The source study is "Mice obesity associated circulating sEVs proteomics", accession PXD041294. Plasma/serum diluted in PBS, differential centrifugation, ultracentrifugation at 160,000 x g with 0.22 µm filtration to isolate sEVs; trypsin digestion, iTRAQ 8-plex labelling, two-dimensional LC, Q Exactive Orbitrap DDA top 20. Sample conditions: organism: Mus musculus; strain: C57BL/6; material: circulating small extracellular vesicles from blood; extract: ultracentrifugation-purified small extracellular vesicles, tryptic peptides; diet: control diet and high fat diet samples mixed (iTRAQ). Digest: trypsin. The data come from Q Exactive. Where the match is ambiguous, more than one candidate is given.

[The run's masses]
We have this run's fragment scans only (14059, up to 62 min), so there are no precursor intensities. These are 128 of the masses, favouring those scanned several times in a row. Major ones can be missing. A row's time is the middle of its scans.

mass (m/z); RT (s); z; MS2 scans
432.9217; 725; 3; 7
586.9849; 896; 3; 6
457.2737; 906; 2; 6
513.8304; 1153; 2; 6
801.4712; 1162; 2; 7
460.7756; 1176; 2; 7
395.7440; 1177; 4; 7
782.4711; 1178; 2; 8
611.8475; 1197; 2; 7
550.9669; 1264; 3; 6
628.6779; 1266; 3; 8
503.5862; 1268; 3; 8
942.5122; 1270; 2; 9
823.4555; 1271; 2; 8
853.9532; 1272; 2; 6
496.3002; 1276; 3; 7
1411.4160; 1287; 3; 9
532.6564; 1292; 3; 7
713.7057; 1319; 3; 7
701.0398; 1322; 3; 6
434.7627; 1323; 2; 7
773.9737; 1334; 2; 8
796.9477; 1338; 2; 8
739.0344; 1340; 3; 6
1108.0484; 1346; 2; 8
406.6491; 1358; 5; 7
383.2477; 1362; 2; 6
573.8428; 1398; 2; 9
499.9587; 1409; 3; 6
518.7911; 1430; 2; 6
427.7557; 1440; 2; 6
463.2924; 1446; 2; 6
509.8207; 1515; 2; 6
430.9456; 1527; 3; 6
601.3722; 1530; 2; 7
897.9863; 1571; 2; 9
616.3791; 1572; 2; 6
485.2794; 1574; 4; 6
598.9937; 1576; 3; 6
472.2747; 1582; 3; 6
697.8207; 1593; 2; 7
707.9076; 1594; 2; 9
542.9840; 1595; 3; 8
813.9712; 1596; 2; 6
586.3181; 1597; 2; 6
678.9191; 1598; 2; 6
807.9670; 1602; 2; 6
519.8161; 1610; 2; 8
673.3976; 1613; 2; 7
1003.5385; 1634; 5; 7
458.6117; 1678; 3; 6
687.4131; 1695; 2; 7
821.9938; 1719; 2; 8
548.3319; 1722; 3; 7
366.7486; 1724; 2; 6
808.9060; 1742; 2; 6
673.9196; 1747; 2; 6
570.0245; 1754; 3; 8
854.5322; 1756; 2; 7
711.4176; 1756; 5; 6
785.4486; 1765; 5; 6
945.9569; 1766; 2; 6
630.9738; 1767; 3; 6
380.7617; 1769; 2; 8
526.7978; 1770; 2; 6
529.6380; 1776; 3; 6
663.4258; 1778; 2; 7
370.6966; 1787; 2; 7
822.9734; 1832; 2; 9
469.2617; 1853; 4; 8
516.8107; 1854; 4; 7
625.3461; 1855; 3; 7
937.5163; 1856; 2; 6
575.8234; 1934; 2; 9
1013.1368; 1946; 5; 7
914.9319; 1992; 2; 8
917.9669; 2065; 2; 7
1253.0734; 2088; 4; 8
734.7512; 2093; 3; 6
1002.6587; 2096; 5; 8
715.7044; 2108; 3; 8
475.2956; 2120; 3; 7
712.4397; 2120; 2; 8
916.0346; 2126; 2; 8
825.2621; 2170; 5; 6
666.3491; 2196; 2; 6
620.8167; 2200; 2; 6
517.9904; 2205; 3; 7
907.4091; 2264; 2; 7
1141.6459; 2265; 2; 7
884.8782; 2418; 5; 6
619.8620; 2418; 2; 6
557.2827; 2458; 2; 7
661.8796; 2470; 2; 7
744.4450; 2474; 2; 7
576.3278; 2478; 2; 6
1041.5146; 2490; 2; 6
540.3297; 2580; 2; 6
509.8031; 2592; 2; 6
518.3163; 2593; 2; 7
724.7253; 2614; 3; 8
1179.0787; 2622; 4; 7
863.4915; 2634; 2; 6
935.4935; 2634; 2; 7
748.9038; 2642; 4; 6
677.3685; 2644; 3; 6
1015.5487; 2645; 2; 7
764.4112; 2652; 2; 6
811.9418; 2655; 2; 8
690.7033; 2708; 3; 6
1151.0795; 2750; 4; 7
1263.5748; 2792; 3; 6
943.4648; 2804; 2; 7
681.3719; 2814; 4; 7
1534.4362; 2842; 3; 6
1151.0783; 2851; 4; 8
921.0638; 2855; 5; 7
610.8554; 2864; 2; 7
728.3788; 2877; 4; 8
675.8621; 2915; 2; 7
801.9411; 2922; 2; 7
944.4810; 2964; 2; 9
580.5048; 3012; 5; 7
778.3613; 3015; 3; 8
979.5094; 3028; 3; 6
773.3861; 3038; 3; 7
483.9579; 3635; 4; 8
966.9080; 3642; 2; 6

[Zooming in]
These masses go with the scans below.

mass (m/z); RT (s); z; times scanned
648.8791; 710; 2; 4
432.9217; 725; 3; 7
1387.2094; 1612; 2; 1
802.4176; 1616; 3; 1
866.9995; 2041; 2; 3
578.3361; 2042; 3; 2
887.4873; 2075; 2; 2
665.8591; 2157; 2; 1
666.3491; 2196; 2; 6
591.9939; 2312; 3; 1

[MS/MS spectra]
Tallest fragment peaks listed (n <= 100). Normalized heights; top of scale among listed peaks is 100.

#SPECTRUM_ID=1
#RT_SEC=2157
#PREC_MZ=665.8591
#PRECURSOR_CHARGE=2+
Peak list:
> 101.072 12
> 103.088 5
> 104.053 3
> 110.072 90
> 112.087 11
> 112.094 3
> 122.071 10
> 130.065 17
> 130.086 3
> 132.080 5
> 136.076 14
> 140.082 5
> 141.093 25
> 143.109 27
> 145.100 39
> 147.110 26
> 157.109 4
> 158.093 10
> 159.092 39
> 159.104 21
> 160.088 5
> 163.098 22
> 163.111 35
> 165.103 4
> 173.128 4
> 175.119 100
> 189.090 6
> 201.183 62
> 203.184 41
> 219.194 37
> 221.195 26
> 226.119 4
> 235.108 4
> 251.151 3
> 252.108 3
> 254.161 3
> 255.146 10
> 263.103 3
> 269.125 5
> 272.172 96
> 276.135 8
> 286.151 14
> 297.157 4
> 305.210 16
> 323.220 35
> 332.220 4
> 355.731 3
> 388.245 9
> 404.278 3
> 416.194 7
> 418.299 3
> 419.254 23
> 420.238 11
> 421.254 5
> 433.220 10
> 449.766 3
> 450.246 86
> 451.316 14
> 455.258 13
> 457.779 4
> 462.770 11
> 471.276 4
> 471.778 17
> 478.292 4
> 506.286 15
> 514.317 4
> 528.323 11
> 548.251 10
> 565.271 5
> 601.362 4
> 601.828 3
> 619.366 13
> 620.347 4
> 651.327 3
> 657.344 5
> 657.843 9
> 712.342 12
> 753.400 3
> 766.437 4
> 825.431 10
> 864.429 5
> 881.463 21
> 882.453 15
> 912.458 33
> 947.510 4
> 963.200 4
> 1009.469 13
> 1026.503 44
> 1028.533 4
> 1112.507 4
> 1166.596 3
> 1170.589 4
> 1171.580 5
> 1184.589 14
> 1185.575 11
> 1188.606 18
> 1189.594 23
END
Assignment: (+304.21)-NSLFDFQR
Estimated confidence: secure, 99%
What each peak is: 175.119 is y1, 450.246 is y3, 565.271 is y4, 712.342 is y5, 825.431 is y6, 912.458 is y7, 419.254 is b1, 506.286 is b2, 619.366 is b3, 766.437 is b4, 881.463 is b5, 1028.533 is b6, 157.109 is y1-H2O, 158.093 is y1-NH3, 286.151 is y2-NH3, 433.220 is y3-NH3, 548.251 is y4-NH3, 601.362 is b3-H2O, 864.429 is b5-NH3, 478.292 is a2, 657.344 is precursor-NH3++, 101.072 is Imm-Q, 112.087 is Imm-R-NH3, 305.210 is tag ion, 657.843 is precursor-NH3++ iso1

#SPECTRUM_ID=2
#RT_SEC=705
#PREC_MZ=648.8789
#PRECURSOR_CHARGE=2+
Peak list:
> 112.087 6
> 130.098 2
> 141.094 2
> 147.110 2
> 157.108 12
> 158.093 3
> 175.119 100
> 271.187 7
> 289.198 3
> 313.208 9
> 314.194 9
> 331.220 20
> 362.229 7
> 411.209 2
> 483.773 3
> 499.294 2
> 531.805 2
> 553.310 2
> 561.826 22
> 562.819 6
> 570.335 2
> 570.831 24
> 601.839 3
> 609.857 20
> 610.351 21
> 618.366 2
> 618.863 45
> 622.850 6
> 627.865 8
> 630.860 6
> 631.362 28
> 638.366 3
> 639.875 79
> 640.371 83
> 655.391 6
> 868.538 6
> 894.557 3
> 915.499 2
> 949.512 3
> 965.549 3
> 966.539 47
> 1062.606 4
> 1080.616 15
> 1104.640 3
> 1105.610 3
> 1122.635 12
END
Assignment: (+304.21)-GHRPVDRR
Estimated confidence: probable, 90%
What each peak is: 175.119 is y1, 331.220 is y2, 362.229 is b1, 499.294 is b2, 655.391 is b3, 966.539 is b6, 483.773 is b6++, 1122.635 is b7, 561.826 is b7++, 157.108 is y1-H2O, 158.093 is y1-NH3, 313.208 is y2-H2O, 314.194 is y2-NH3, 638.366 is b3-NH3, 949.512 is b6-NH3, 1104.640 is b7-H2O, 1105.610 is b7-NH3, 553.310 is b7-NH3++, 639.875 is precursor-H2O++, 640.371 is precursor-NH3++, 112.087 is Imm-R-NH3

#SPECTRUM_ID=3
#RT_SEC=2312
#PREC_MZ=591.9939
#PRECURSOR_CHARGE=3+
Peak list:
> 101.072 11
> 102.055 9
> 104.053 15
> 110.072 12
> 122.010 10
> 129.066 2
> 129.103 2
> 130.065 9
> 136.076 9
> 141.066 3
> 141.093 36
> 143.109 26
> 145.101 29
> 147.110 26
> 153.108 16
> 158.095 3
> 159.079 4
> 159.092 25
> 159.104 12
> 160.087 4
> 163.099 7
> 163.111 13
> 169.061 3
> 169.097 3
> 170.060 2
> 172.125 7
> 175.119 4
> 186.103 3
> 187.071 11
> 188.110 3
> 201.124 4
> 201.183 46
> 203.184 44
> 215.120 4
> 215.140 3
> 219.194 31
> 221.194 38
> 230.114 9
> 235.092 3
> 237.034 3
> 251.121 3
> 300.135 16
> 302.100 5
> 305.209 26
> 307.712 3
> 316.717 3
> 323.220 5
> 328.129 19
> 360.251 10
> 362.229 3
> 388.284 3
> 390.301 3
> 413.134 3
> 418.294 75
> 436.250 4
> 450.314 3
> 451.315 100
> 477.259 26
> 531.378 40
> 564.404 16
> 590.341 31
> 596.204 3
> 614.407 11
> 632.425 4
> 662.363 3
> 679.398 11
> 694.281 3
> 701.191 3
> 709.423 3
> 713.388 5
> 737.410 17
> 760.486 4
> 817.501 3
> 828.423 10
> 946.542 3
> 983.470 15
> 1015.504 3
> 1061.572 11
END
Assignment: [+304.2054]-LITQGEN[+0.9840]C[+45.9877]IK[+304.2054]
Estimated confidence: probable, 90%
What each peak is: 451.315 is y1, 564.404 is y2, 713.388 is y3, 828.423 is y4, 418.294 is b1, 531.378 is b2, 632.425 is b3, 760.486 is b4, 817.501 is b5, 946.542 is b6, 1061.572 is b7, 614.407 is b3-H2O, 390.301 is a1, 101.072 is Imm-Q, 102.055 is Imm-E, 305.209 is tag ion

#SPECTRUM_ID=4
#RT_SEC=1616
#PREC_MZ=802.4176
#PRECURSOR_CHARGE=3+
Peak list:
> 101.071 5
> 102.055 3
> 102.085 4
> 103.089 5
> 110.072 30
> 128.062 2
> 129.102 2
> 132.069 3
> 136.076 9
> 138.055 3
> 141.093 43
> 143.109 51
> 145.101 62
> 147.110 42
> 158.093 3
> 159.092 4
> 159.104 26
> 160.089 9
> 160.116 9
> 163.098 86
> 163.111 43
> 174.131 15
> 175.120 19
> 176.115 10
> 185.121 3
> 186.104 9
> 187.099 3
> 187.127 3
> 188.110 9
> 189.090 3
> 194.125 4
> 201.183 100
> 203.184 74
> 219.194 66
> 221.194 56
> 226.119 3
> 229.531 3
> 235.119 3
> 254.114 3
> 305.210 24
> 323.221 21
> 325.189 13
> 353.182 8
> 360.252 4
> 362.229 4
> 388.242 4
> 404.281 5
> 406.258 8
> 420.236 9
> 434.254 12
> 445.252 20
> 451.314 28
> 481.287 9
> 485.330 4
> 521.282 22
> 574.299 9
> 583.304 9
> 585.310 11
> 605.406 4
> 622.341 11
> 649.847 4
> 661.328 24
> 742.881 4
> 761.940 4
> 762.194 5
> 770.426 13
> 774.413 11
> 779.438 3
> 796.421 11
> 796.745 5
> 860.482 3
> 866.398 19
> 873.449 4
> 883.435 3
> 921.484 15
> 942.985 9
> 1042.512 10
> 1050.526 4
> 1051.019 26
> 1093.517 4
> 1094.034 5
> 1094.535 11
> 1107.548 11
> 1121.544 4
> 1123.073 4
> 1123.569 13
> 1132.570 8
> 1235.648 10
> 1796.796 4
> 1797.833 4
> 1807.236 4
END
Assignment: (+304.21)-TDTEDK(+304.21)GEFLSEGGGVR
Estimated confidence: secure, 99%
What each peak is: 175.120 is y1, 445.252 is y5, 574.299 is y6, 661.328 is y7, 774.413 is y8, 921.484 is y9, 1050.526 is y10, 1107.548 is y11, 770.426 is y12++, 942.985 is y15++, 406.258 is b1, 521.282 is b2, 622.341 is b3, 866.398 is b5, 649.847 is b6++, 742.881 is b8++, 158.093 is y1-NH3, 186.104 is y4-NH3++, 796.421 is precursor-H2O+++, 796.745 is precursor-NH3+++, 102.055 is Imm-E, 305.210 is tag ion

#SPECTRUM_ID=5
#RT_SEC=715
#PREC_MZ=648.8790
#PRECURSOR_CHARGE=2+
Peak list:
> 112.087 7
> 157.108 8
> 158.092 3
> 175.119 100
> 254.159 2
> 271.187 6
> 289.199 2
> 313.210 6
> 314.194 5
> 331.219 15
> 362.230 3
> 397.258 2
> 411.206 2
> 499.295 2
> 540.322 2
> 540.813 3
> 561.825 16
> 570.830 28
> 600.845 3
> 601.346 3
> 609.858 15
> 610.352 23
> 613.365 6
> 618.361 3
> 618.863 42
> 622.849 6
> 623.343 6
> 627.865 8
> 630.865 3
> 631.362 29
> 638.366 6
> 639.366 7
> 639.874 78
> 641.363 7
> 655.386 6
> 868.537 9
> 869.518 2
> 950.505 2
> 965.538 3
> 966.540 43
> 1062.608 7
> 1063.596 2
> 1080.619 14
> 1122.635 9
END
The same precursor as scan 2 and at about the same time. The peaks in common include scan 2's b1, b2, b3, b6, b7, b7++, y1 and y2.
Assignment: (+304.21)-GHRPVDRR
Estimated confidence: probable, 95%
What each peak is: 175.119 is y1, 331.219 is y2, 362.230 is b1, 499.295 is b2, 655.386 is b3, 966.540 is b6, 1122.635 is b7, 561.825 is b7++, 157.108 is y1-H2O, 158.092 is y1-NH3, 313.210 is y2-H2O, 314.194 is y2-NH3, 638.366 is b3-NH3, 639.874 is precursor-H2O++, 254.159 is internal-RP, 112.087 is Imm-R-NH3

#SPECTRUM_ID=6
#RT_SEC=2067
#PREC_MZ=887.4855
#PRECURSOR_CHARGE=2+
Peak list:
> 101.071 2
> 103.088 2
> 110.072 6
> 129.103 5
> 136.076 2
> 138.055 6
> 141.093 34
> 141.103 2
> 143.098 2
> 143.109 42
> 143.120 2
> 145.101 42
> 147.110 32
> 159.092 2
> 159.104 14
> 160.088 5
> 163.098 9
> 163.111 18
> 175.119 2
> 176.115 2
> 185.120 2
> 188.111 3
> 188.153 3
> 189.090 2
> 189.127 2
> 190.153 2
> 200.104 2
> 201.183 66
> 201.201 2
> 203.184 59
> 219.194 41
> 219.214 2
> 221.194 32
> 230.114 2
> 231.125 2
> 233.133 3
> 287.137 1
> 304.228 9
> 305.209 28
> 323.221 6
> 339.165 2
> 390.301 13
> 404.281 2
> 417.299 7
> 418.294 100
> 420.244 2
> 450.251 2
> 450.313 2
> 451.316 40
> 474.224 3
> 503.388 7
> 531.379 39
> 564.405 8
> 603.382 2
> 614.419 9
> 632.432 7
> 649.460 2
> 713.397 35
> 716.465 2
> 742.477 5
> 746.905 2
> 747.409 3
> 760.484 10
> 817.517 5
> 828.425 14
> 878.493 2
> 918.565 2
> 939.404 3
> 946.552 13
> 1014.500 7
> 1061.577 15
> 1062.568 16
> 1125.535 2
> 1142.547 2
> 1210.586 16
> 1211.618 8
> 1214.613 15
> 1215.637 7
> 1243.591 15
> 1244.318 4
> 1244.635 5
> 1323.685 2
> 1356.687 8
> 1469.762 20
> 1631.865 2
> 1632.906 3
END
The same neutral mass as scan 3, at another charge, but 4 min earlier. Shared peaks include that scan's b4, b5, b6, b7, y1, y2, y3 and y4.
Assignment: [+304.2054]-LITQGEN[+0.9840]C[+45.9877]IK[+304.2054]
Estimated confidence: probable, 90%
What each peak is: 451.316 is y1, 564.405 is y2, 713.397 is y3, 828.425 is y4, 1014.500 is y6, 1142.547 is y7, 1243.591 is y8, 1356.687 is y9, 418.294 is b1, 531.379 is b2, 632.432 is b3, 760.484 is b4, 817.517 is b5, 946.552 is b6, 1061.577 is b7, 1210.586 is b8, 1323.685 is b9, 1125.535 is y7-NH3, 614.419 is b3-H2O, 742.477 is b4-H2O, 390.301 is a1, 503.388 is a2, 878.493 is precursor-H2O++, 287.137 is internal-TQG, 101.071 is Imm-Q

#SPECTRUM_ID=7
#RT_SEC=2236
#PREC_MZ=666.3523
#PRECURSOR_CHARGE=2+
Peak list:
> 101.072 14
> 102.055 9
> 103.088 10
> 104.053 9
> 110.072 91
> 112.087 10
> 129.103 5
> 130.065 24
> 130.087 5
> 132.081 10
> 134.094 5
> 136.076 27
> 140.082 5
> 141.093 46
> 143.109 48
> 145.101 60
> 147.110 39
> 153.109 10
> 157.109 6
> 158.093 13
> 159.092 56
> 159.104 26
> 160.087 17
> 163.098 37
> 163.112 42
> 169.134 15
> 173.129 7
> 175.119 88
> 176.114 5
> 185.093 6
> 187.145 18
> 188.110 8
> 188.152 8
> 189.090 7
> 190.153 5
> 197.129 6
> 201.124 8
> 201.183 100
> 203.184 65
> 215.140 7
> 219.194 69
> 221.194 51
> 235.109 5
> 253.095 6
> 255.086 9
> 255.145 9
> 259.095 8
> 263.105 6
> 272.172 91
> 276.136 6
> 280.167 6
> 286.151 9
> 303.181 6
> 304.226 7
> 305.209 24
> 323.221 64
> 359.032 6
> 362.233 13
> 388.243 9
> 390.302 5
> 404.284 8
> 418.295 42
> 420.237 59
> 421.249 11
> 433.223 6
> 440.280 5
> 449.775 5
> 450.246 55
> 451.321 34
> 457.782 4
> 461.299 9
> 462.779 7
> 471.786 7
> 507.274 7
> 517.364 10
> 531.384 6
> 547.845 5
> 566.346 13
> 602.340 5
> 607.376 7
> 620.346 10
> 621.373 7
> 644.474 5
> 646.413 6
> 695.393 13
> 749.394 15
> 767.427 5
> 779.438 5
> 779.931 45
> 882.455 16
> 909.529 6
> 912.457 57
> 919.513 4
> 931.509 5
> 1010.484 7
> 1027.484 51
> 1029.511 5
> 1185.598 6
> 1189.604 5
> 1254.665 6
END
Against scan 1, the neutral mass is about 0.99 Da heavier. Recurring here: scan 1's y1, y3 and y7. Moved by the same mass: scan 1's b1 to 420.237, b2 to 507.274, b3 to 620.346, b4 to 767.427, b5 to 882.455.
Assignment: (+304.21)-N(+0.98)SLFDFQR
Estimated confidence: probable, 90%
What each peak is: 175.119 is y1, 303.181 is y2, 450.246 is y3, 912.457 is y7, 420.237 is b1, 507.274 is b2, 620.346 is b3, 767.427 is b4, 882.455 is b5, 1029.511 is b6, 157.109 is y1-H2O, 158.093 is y1-NH3, 286.151 is y2-NH3, 433.223 is y3-NH3, 602.340 is b3-H2O, 101.072 is Imm-Q, 112.087 is Imm-R-NH3

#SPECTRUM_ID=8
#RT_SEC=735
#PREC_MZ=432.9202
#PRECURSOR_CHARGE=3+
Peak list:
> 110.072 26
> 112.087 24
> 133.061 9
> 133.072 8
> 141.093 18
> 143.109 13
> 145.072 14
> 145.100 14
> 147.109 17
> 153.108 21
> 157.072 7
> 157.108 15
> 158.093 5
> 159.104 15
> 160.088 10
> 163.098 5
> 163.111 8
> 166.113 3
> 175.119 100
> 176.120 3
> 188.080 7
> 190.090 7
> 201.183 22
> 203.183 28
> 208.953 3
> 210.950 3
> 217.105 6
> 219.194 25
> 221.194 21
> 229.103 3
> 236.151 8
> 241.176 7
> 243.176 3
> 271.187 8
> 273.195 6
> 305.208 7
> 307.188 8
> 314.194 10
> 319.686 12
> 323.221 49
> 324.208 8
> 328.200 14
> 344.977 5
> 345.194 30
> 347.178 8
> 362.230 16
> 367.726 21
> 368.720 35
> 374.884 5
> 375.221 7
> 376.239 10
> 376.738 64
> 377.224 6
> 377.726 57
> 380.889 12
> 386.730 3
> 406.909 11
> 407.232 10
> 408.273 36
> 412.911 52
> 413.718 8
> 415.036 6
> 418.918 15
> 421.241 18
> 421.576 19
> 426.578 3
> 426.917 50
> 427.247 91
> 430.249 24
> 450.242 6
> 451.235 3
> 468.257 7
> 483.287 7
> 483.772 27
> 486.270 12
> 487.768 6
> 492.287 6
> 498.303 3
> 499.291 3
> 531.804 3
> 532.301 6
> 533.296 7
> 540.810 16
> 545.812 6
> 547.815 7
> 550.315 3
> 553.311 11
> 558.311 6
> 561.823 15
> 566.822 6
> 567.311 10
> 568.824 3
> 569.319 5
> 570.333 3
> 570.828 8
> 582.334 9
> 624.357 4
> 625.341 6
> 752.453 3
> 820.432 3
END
The same neutral mass as scan 2, in a different charge state. Shared peaks include scan 2's b1, b2, b6++, b7++ and y1.
Assignment: (+304.21)-GHRPVDRR
Estimated confidence: probable, 95%
What each peak is: 175.119 is y1, 166.113 is y2++, 362.230 is b1, 499.291 is b2, 328.200 is b3++, 752.453 is b4, 483.772 is b6++, 561.823 is b7++, 157.108 is y1-H2O, 158.093 is y1-NH3, 314.194 is y2-NH3, 624.357 is y5-H2O, 625.341 is y5-NH3, 319.686 is b3-NH3++, 367.726 is b4-H2O++, 553.311 is b7-NH3++, 426.917 is precursor-H2O+++, 427.247 is precursor-NH3+++, 468.257 is internal-RPVD, 110.072 is Imm-H, 112.087 is Imm-R-NH3, 176.120 is y1 iso1

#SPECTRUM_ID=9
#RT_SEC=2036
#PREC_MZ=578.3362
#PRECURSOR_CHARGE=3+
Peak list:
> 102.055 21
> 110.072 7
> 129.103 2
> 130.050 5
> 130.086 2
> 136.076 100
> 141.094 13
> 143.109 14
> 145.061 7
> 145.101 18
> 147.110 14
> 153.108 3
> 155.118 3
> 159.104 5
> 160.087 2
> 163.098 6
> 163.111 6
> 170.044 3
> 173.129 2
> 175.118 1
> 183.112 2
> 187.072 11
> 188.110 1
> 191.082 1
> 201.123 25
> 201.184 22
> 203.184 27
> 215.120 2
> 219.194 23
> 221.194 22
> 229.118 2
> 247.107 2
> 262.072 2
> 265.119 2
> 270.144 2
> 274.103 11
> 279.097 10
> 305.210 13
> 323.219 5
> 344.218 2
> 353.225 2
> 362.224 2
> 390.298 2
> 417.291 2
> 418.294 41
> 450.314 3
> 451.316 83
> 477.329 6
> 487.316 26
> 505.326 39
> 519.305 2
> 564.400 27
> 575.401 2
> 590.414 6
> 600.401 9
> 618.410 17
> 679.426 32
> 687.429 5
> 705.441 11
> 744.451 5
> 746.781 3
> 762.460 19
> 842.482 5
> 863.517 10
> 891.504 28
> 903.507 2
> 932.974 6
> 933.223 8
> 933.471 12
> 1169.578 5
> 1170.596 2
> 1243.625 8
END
Assignment: (+304.21)-LSISGEYN(+0.98)LK(+304.21)
Estimated confidence: secure, 99%
What each peak is: 451.316 is y1, 564.400 is y2, 679.426 is y3, 842.482 is y4, 418.294 is b1, 505.326 is b2, 618.410 is b3, 705.441 is b4, 762.460 is b5, 891.504 is b6, 487.316 is b2-H2O, 600.401 is b3-H2O, 687.429 is b4-H2O, 744.451 is b5-H2O, 390.298 is a1, 477.329 is a2, 590.414 is a3, 145.061 is internal-SG, 173.129 is internal-SI-CO, 183.112 is internal-SI-H2O, 187.072 is internal-GE, 201.123 is internal-SI, 229.118 is internal-N(+0.98)L, 274.103 is internal-SGE, 279.097 is internal-YN(+0.98), 102.055 is Imm-E, 136.076 is Imm-Y, 305.210 is tag ion

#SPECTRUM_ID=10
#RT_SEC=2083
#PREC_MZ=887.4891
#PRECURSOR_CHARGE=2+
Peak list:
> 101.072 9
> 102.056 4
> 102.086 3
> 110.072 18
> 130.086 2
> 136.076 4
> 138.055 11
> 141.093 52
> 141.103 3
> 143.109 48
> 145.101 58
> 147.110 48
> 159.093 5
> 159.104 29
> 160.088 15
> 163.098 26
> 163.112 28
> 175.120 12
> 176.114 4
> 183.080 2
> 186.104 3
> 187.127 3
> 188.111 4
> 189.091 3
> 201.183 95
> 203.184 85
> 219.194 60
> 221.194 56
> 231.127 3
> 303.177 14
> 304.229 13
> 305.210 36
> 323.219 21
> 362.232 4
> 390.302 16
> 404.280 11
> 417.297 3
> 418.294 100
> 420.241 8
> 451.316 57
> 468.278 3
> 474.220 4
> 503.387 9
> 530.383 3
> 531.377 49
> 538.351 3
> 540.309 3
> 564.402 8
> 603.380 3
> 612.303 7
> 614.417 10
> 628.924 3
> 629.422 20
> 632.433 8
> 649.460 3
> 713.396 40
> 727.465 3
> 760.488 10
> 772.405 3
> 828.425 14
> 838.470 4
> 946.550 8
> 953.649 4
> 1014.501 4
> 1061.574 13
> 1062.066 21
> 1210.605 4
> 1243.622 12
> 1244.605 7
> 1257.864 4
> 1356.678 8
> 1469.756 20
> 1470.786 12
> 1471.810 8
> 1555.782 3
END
Same neutral mass as scan 3, in a different charge state, but 4 min earlier. Shared peaks include scan 3's b3, b4, b6, b7, y1, y2, y3 and y4.
Assignment: [+304.2054]-LITQGEN[+0.9840]C[+45.9877]IK[+304.2054]
Estimated confidence: probable, 90%
What each peak is: 451.316 is y1, 564.402 is y2, 713.396 is y3, 828.425 is y4, 1014.501 is y6, 1356.678 is y9, 418.294 is b1, 531.377 is b2, 632.433 is b3, 760.488 is b4, 946.550 is b6, 1061.574 is b7, 614.417 is b3-H2O, 390.302 is a1, 503.387 is a2, 101.072 is Imm-Q, 102.056 is Imm-E, 305.210 is tag ion

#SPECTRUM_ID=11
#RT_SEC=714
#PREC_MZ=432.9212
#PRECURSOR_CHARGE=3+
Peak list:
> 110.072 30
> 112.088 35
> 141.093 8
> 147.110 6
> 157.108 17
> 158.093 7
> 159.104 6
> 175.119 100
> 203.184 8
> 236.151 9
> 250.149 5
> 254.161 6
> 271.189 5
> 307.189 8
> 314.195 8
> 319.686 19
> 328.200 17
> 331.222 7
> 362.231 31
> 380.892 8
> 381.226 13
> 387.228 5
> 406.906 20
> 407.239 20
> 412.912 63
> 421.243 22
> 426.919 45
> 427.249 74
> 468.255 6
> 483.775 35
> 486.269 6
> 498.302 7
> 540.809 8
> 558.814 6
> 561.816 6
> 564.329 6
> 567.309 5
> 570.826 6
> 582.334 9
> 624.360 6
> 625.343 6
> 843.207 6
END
Same neutral mass as scan 2, at another charge and at about the same time. Recurring here: that scan's b1, b6++, b7++, y1 and y2.
Assignment: (+304.21)-GHRPVDRR
Estimated confidence: probable, 90%
What each peak is: 175.119 is y1, 331.222 is y2, 362.231 is b1, 250.149 is b2++, 328.200 is b3++, 483.775 is b6++, 561.816 is b7++, 157.108 is y1-H2O, 158.093 is y1-NH3, 314.195 is y2-NH3, 624.360 is y5-H2O, 625.343 is y5-NH3, 319.686 is b3-NH3++, 426.919 is precursor-H2O+++, 427.249 is precursor-NH3+++, 254.161 is internal-RP, 468.255 is internal-RPVD, 110.072 is Imm-H, 112.088 is Imm-R-NH3

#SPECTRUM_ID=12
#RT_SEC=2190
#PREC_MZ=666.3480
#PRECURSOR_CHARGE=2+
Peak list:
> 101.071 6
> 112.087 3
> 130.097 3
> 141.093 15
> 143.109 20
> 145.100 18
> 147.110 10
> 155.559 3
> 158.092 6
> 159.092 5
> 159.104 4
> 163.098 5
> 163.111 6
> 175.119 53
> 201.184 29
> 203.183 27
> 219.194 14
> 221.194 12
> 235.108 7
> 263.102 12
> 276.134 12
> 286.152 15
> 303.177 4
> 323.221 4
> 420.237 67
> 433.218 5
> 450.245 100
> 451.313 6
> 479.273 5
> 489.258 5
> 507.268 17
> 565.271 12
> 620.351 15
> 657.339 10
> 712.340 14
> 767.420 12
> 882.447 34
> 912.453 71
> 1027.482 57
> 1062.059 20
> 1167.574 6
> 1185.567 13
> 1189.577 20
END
Same precursor as scan 7. Shared peaks include scan 7's b2, b3, b4, b5, y1, y2, y3 and y7.
Assignment: (+304.21)-N(+0.98)SLFDFQR
Estimated confidence: secure, 99%
What each peak is: 175.119 is y1, 303.177 is y2, 450.245 is y3, 565.271 is y4, 712.340 is y5, 912.453 is y7, 420.237 is b1, 507.268 is b2, 620.351 is b3, 767.420 is b4, 882.447 is b5, 158.092 is y1-NH3, 286.152 is y2-NH3, 433.218 is y3-NH3, 489.258 is b2-H2O, 479.273 is a2, 657.339 is precursor-H2O++, 235.108 is internal-FD-CO, 263.102 is internal-FD, 276.134 is internal-FQ, 101.071 is Imm-Q, 112.087 is Imm-R-NH3

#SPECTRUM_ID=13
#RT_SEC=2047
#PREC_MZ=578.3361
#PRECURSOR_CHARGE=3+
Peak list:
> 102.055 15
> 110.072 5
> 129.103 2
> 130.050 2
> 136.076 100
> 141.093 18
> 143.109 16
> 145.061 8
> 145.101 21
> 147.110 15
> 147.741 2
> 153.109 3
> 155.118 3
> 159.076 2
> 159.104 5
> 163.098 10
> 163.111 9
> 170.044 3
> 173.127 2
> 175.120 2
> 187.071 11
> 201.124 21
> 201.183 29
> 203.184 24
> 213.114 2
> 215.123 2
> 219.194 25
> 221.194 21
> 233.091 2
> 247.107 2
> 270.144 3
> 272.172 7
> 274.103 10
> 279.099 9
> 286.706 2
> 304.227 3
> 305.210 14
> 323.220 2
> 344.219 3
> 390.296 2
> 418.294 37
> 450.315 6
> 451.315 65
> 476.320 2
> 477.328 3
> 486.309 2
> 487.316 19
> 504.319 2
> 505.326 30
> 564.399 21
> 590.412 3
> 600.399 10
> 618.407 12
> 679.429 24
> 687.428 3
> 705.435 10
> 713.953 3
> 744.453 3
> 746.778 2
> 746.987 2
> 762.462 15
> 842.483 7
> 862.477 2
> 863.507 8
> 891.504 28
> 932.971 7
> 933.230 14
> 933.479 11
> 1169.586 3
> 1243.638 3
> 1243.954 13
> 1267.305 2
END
Same precursor as scan 9 and at about the same time. The peaks in common include that scan's b3, b4, b5, b6, y1, y2, y3 and y4.
Assignment: (+304.21)-LSISGEYN(+0.98)LK(+304.21)
Estimated confidence: secure, 99%
What each peak is: 451.315 is y1, 564.399 is y2, 679.429 is y3, 842.483 is y4, 418.294 is b1, 505.326 is b2, 618.407 is b3, 705.435 is b4, 762.462 is b5, 891.504 is b6, 1169.586 is b8, 487.316 is b2-H2O, 600.399 is b3-H2O, 687.428 is b4-H2O, 744.453 is b5-H2O, 390.296 is a1, 477.328 is a2, 590.412 is a3, 863.507 is a6, 145.061 is internal-SG, 159.076 is internal-GE-CO, 173.127 is internal-SI-CO, 187.071 is internal-GE, 201.124 is internal-SI, 274.103 is internal-SGE, 102.055 is Imm-E, 136.076 is Imm-Y, 305.210 is tag ion

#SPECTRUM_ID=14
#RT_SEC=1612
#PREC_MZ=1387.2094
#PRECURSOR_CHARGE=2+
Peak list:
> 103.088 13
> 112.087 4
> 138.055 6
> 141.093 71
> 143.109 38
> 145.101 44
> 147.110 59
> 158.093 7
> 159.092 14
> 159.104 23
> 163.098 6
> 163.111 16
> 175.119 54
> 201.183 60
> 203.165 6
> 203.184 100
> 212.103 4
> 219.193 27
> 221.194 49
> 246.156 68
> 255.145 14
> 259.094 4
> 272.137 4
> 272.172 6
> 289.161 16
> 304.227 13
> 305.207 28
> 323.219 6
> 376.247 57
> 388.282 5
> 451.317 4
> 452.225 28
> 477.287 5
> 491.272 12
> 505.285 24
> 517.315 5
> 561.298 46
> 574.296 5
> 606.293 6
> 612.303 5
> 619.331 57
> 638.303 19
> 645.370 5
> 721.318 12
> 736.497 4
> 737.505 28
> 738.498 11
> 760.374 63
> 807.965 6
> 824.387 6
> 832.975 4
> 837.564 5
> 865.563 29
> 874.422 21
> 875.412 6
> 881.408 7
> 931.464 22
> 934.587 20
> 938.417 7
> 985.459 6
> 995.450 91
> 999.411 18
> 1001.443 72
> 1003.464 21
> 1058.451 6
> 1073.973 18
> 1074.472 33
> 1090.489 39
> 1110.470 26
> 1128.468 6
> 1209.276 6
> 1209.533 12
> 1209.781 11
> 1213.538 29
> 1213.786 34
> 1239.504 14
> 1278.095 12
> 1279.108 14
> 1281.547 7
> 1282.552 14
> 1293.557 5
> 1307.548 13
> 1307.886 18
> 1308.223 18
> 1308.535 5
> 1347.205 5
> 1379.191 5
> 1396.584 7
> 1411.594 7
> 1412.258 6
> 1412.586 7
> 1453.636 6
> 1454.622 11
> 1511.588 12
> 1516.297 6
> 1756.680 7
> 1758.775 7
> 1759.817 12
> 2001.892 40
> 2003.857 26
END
Assignment: [+304.2054]-K[+304.2054]QC[+45.9877]SK[+304.2054]EDGGGWWYNR with an M+1 precursor
Estimated confidence: probable, 90%
What each peak is: 175.119 is y1, 289.161 is y2, 452.225 is y3, 638.303 is y4, 824.387 is y5, 881.408 is y6, 938.417 is y7, 995.450 is y8, 1110.470 is y9, 1239.504 is y10, 737.505 is b1, 865.563 is b2, 158.093 is y1-NH3, 272.137 is y2-NH3, 837.564 is a2, 112.087 is Imm-R-NH3, 159.092 is Imm-W

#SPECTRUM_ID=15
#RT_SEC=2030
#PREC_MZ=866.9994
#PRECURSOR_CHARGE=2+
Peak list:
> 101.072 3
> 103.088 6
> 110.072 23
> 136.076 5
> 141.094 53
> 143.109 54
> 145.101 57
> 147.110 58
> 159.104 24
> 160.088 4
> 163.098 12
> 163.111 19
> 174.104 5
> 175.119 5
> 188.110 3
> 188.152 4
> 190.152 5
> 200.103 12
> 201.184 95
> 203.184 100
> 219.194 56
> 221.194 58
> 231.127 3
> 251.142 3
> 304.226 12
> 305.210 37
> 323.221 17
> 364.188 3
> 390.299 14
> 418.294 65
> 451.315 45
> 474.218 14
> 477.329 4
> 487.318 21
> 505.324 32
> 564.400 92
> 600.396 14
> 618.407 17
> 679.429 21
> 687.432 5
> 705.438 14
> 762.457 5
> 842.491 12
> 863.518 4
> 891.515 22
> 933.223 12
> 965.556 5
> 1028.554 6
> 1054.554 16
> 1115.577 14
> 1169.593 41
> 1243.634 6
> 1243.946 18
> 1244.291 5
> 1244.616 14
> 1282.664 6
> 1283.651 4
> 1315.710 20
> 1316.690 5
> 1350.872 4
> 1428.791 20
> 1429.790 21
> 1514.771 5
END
Same neutral mass as scan 13, at another charge and at about the same time. Shared peaks include that scan's b4, b5, b6, b8, y1, y2, y3 and y4.
Assignment: (+304.21)-LSISGEYN(+0.98)LK(+304.21)
Estimated confidence: secure, 99%
What each peak is: 451.315 is y1, 564.400 is y2, 679.429 is y3, 842.491 is y4, 1028.554 is y6, 1115.577 is y7, 1315.710 is y9, 418.294 is b1, 505.324 is b2, 618.407 is b3, 705.438 is b4, 762.457 is b5, 891.515 is b6, 1054.554 is b7, 1169.593 is b8, 1282.664 is b9, 487.318 is b2-H2O, 600.396 is b3-H2O, 687.432 is b4-H2O, 390.299 is a1, 477.329 is a2, 136.076 is Imm-Y, 305.210 is tag ion

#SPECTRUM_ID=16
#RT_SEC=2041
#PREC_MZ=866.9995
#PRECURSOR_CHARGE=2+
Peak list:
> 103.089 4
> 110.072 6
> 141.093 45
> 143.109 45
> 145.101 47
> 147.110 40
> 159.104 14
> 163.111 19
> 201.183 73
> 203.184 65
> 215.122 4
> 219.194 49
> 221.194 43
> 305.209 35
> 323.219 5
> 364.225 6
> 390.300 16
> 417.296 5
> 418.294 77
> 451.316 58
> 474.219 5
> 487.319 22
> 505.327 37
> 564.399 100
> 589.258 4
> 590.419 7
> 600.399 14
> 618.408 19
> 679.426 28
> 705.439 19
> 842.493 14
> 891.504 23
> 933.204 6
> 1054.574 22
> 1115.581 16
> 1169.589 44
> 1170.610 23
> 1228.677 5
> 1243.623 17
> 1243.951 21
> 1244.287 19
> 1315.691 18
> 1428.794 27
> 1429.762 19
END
The same precursor as scan 15 and at about the same time. Recurring here: that scan's b7, b8, y1, y2, y3, y4, y7 and y9.
Assignment: (+304.21)-LSISGEYN(+0.98)LK(+304.21)
Estimated confidence: secure, 99%
What each peak is: 451.316 is y1, 564.399 is y2, 679.426 is y3, 842.493 is y4, 1115.581 is y7, 1228.677 is y8, 1315.691 is y9, 418.294 is b1, 505.327 is b2, 618.408 is b3, 705.439 is b4, 891.504 is b6, 1054.574 is b7, 1169.589 is b8, 487.319 is b2-H2O, 600.399 is b3-H2O, 390.300 is a1, 590.419 is a3, 305.209 is tag ion

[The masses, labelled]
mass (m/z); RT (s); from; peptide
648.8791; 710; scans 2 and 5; (+304.21)-GHRPVDRR
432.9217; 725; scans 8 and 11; (+304.21)-GHRPVDRR
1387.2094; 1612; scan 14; [+304.2054]-K[+304.2054]QC[+45.9877]SK[+304.2054]EDGGGWWYNR with an M+1 precursor
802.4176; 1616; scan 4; (+304.21)-TDTEDK(+304.21)GEFLSEGGGVR
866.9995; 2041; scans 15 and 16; (+304.21)-LSISGEYN(+0.98)LK(+304.21)
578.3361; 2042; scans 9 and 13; (+304.21)-LSISGEYN(+0.98)LK(+304.21)
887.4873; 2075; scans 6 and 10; [+304.2054]-LITQGEN[+0.9840]C[+45.9877]IK[+304.2054]
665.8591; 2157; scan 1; (+304.21)-NSLFDFQR
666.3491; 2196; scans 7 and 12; (+304.21)-N(+0.98)SLFDFQR
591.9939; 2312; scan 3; [+304.2054]-LITQGEN[+0.9840]C[+45.9877]IK[+304.2054]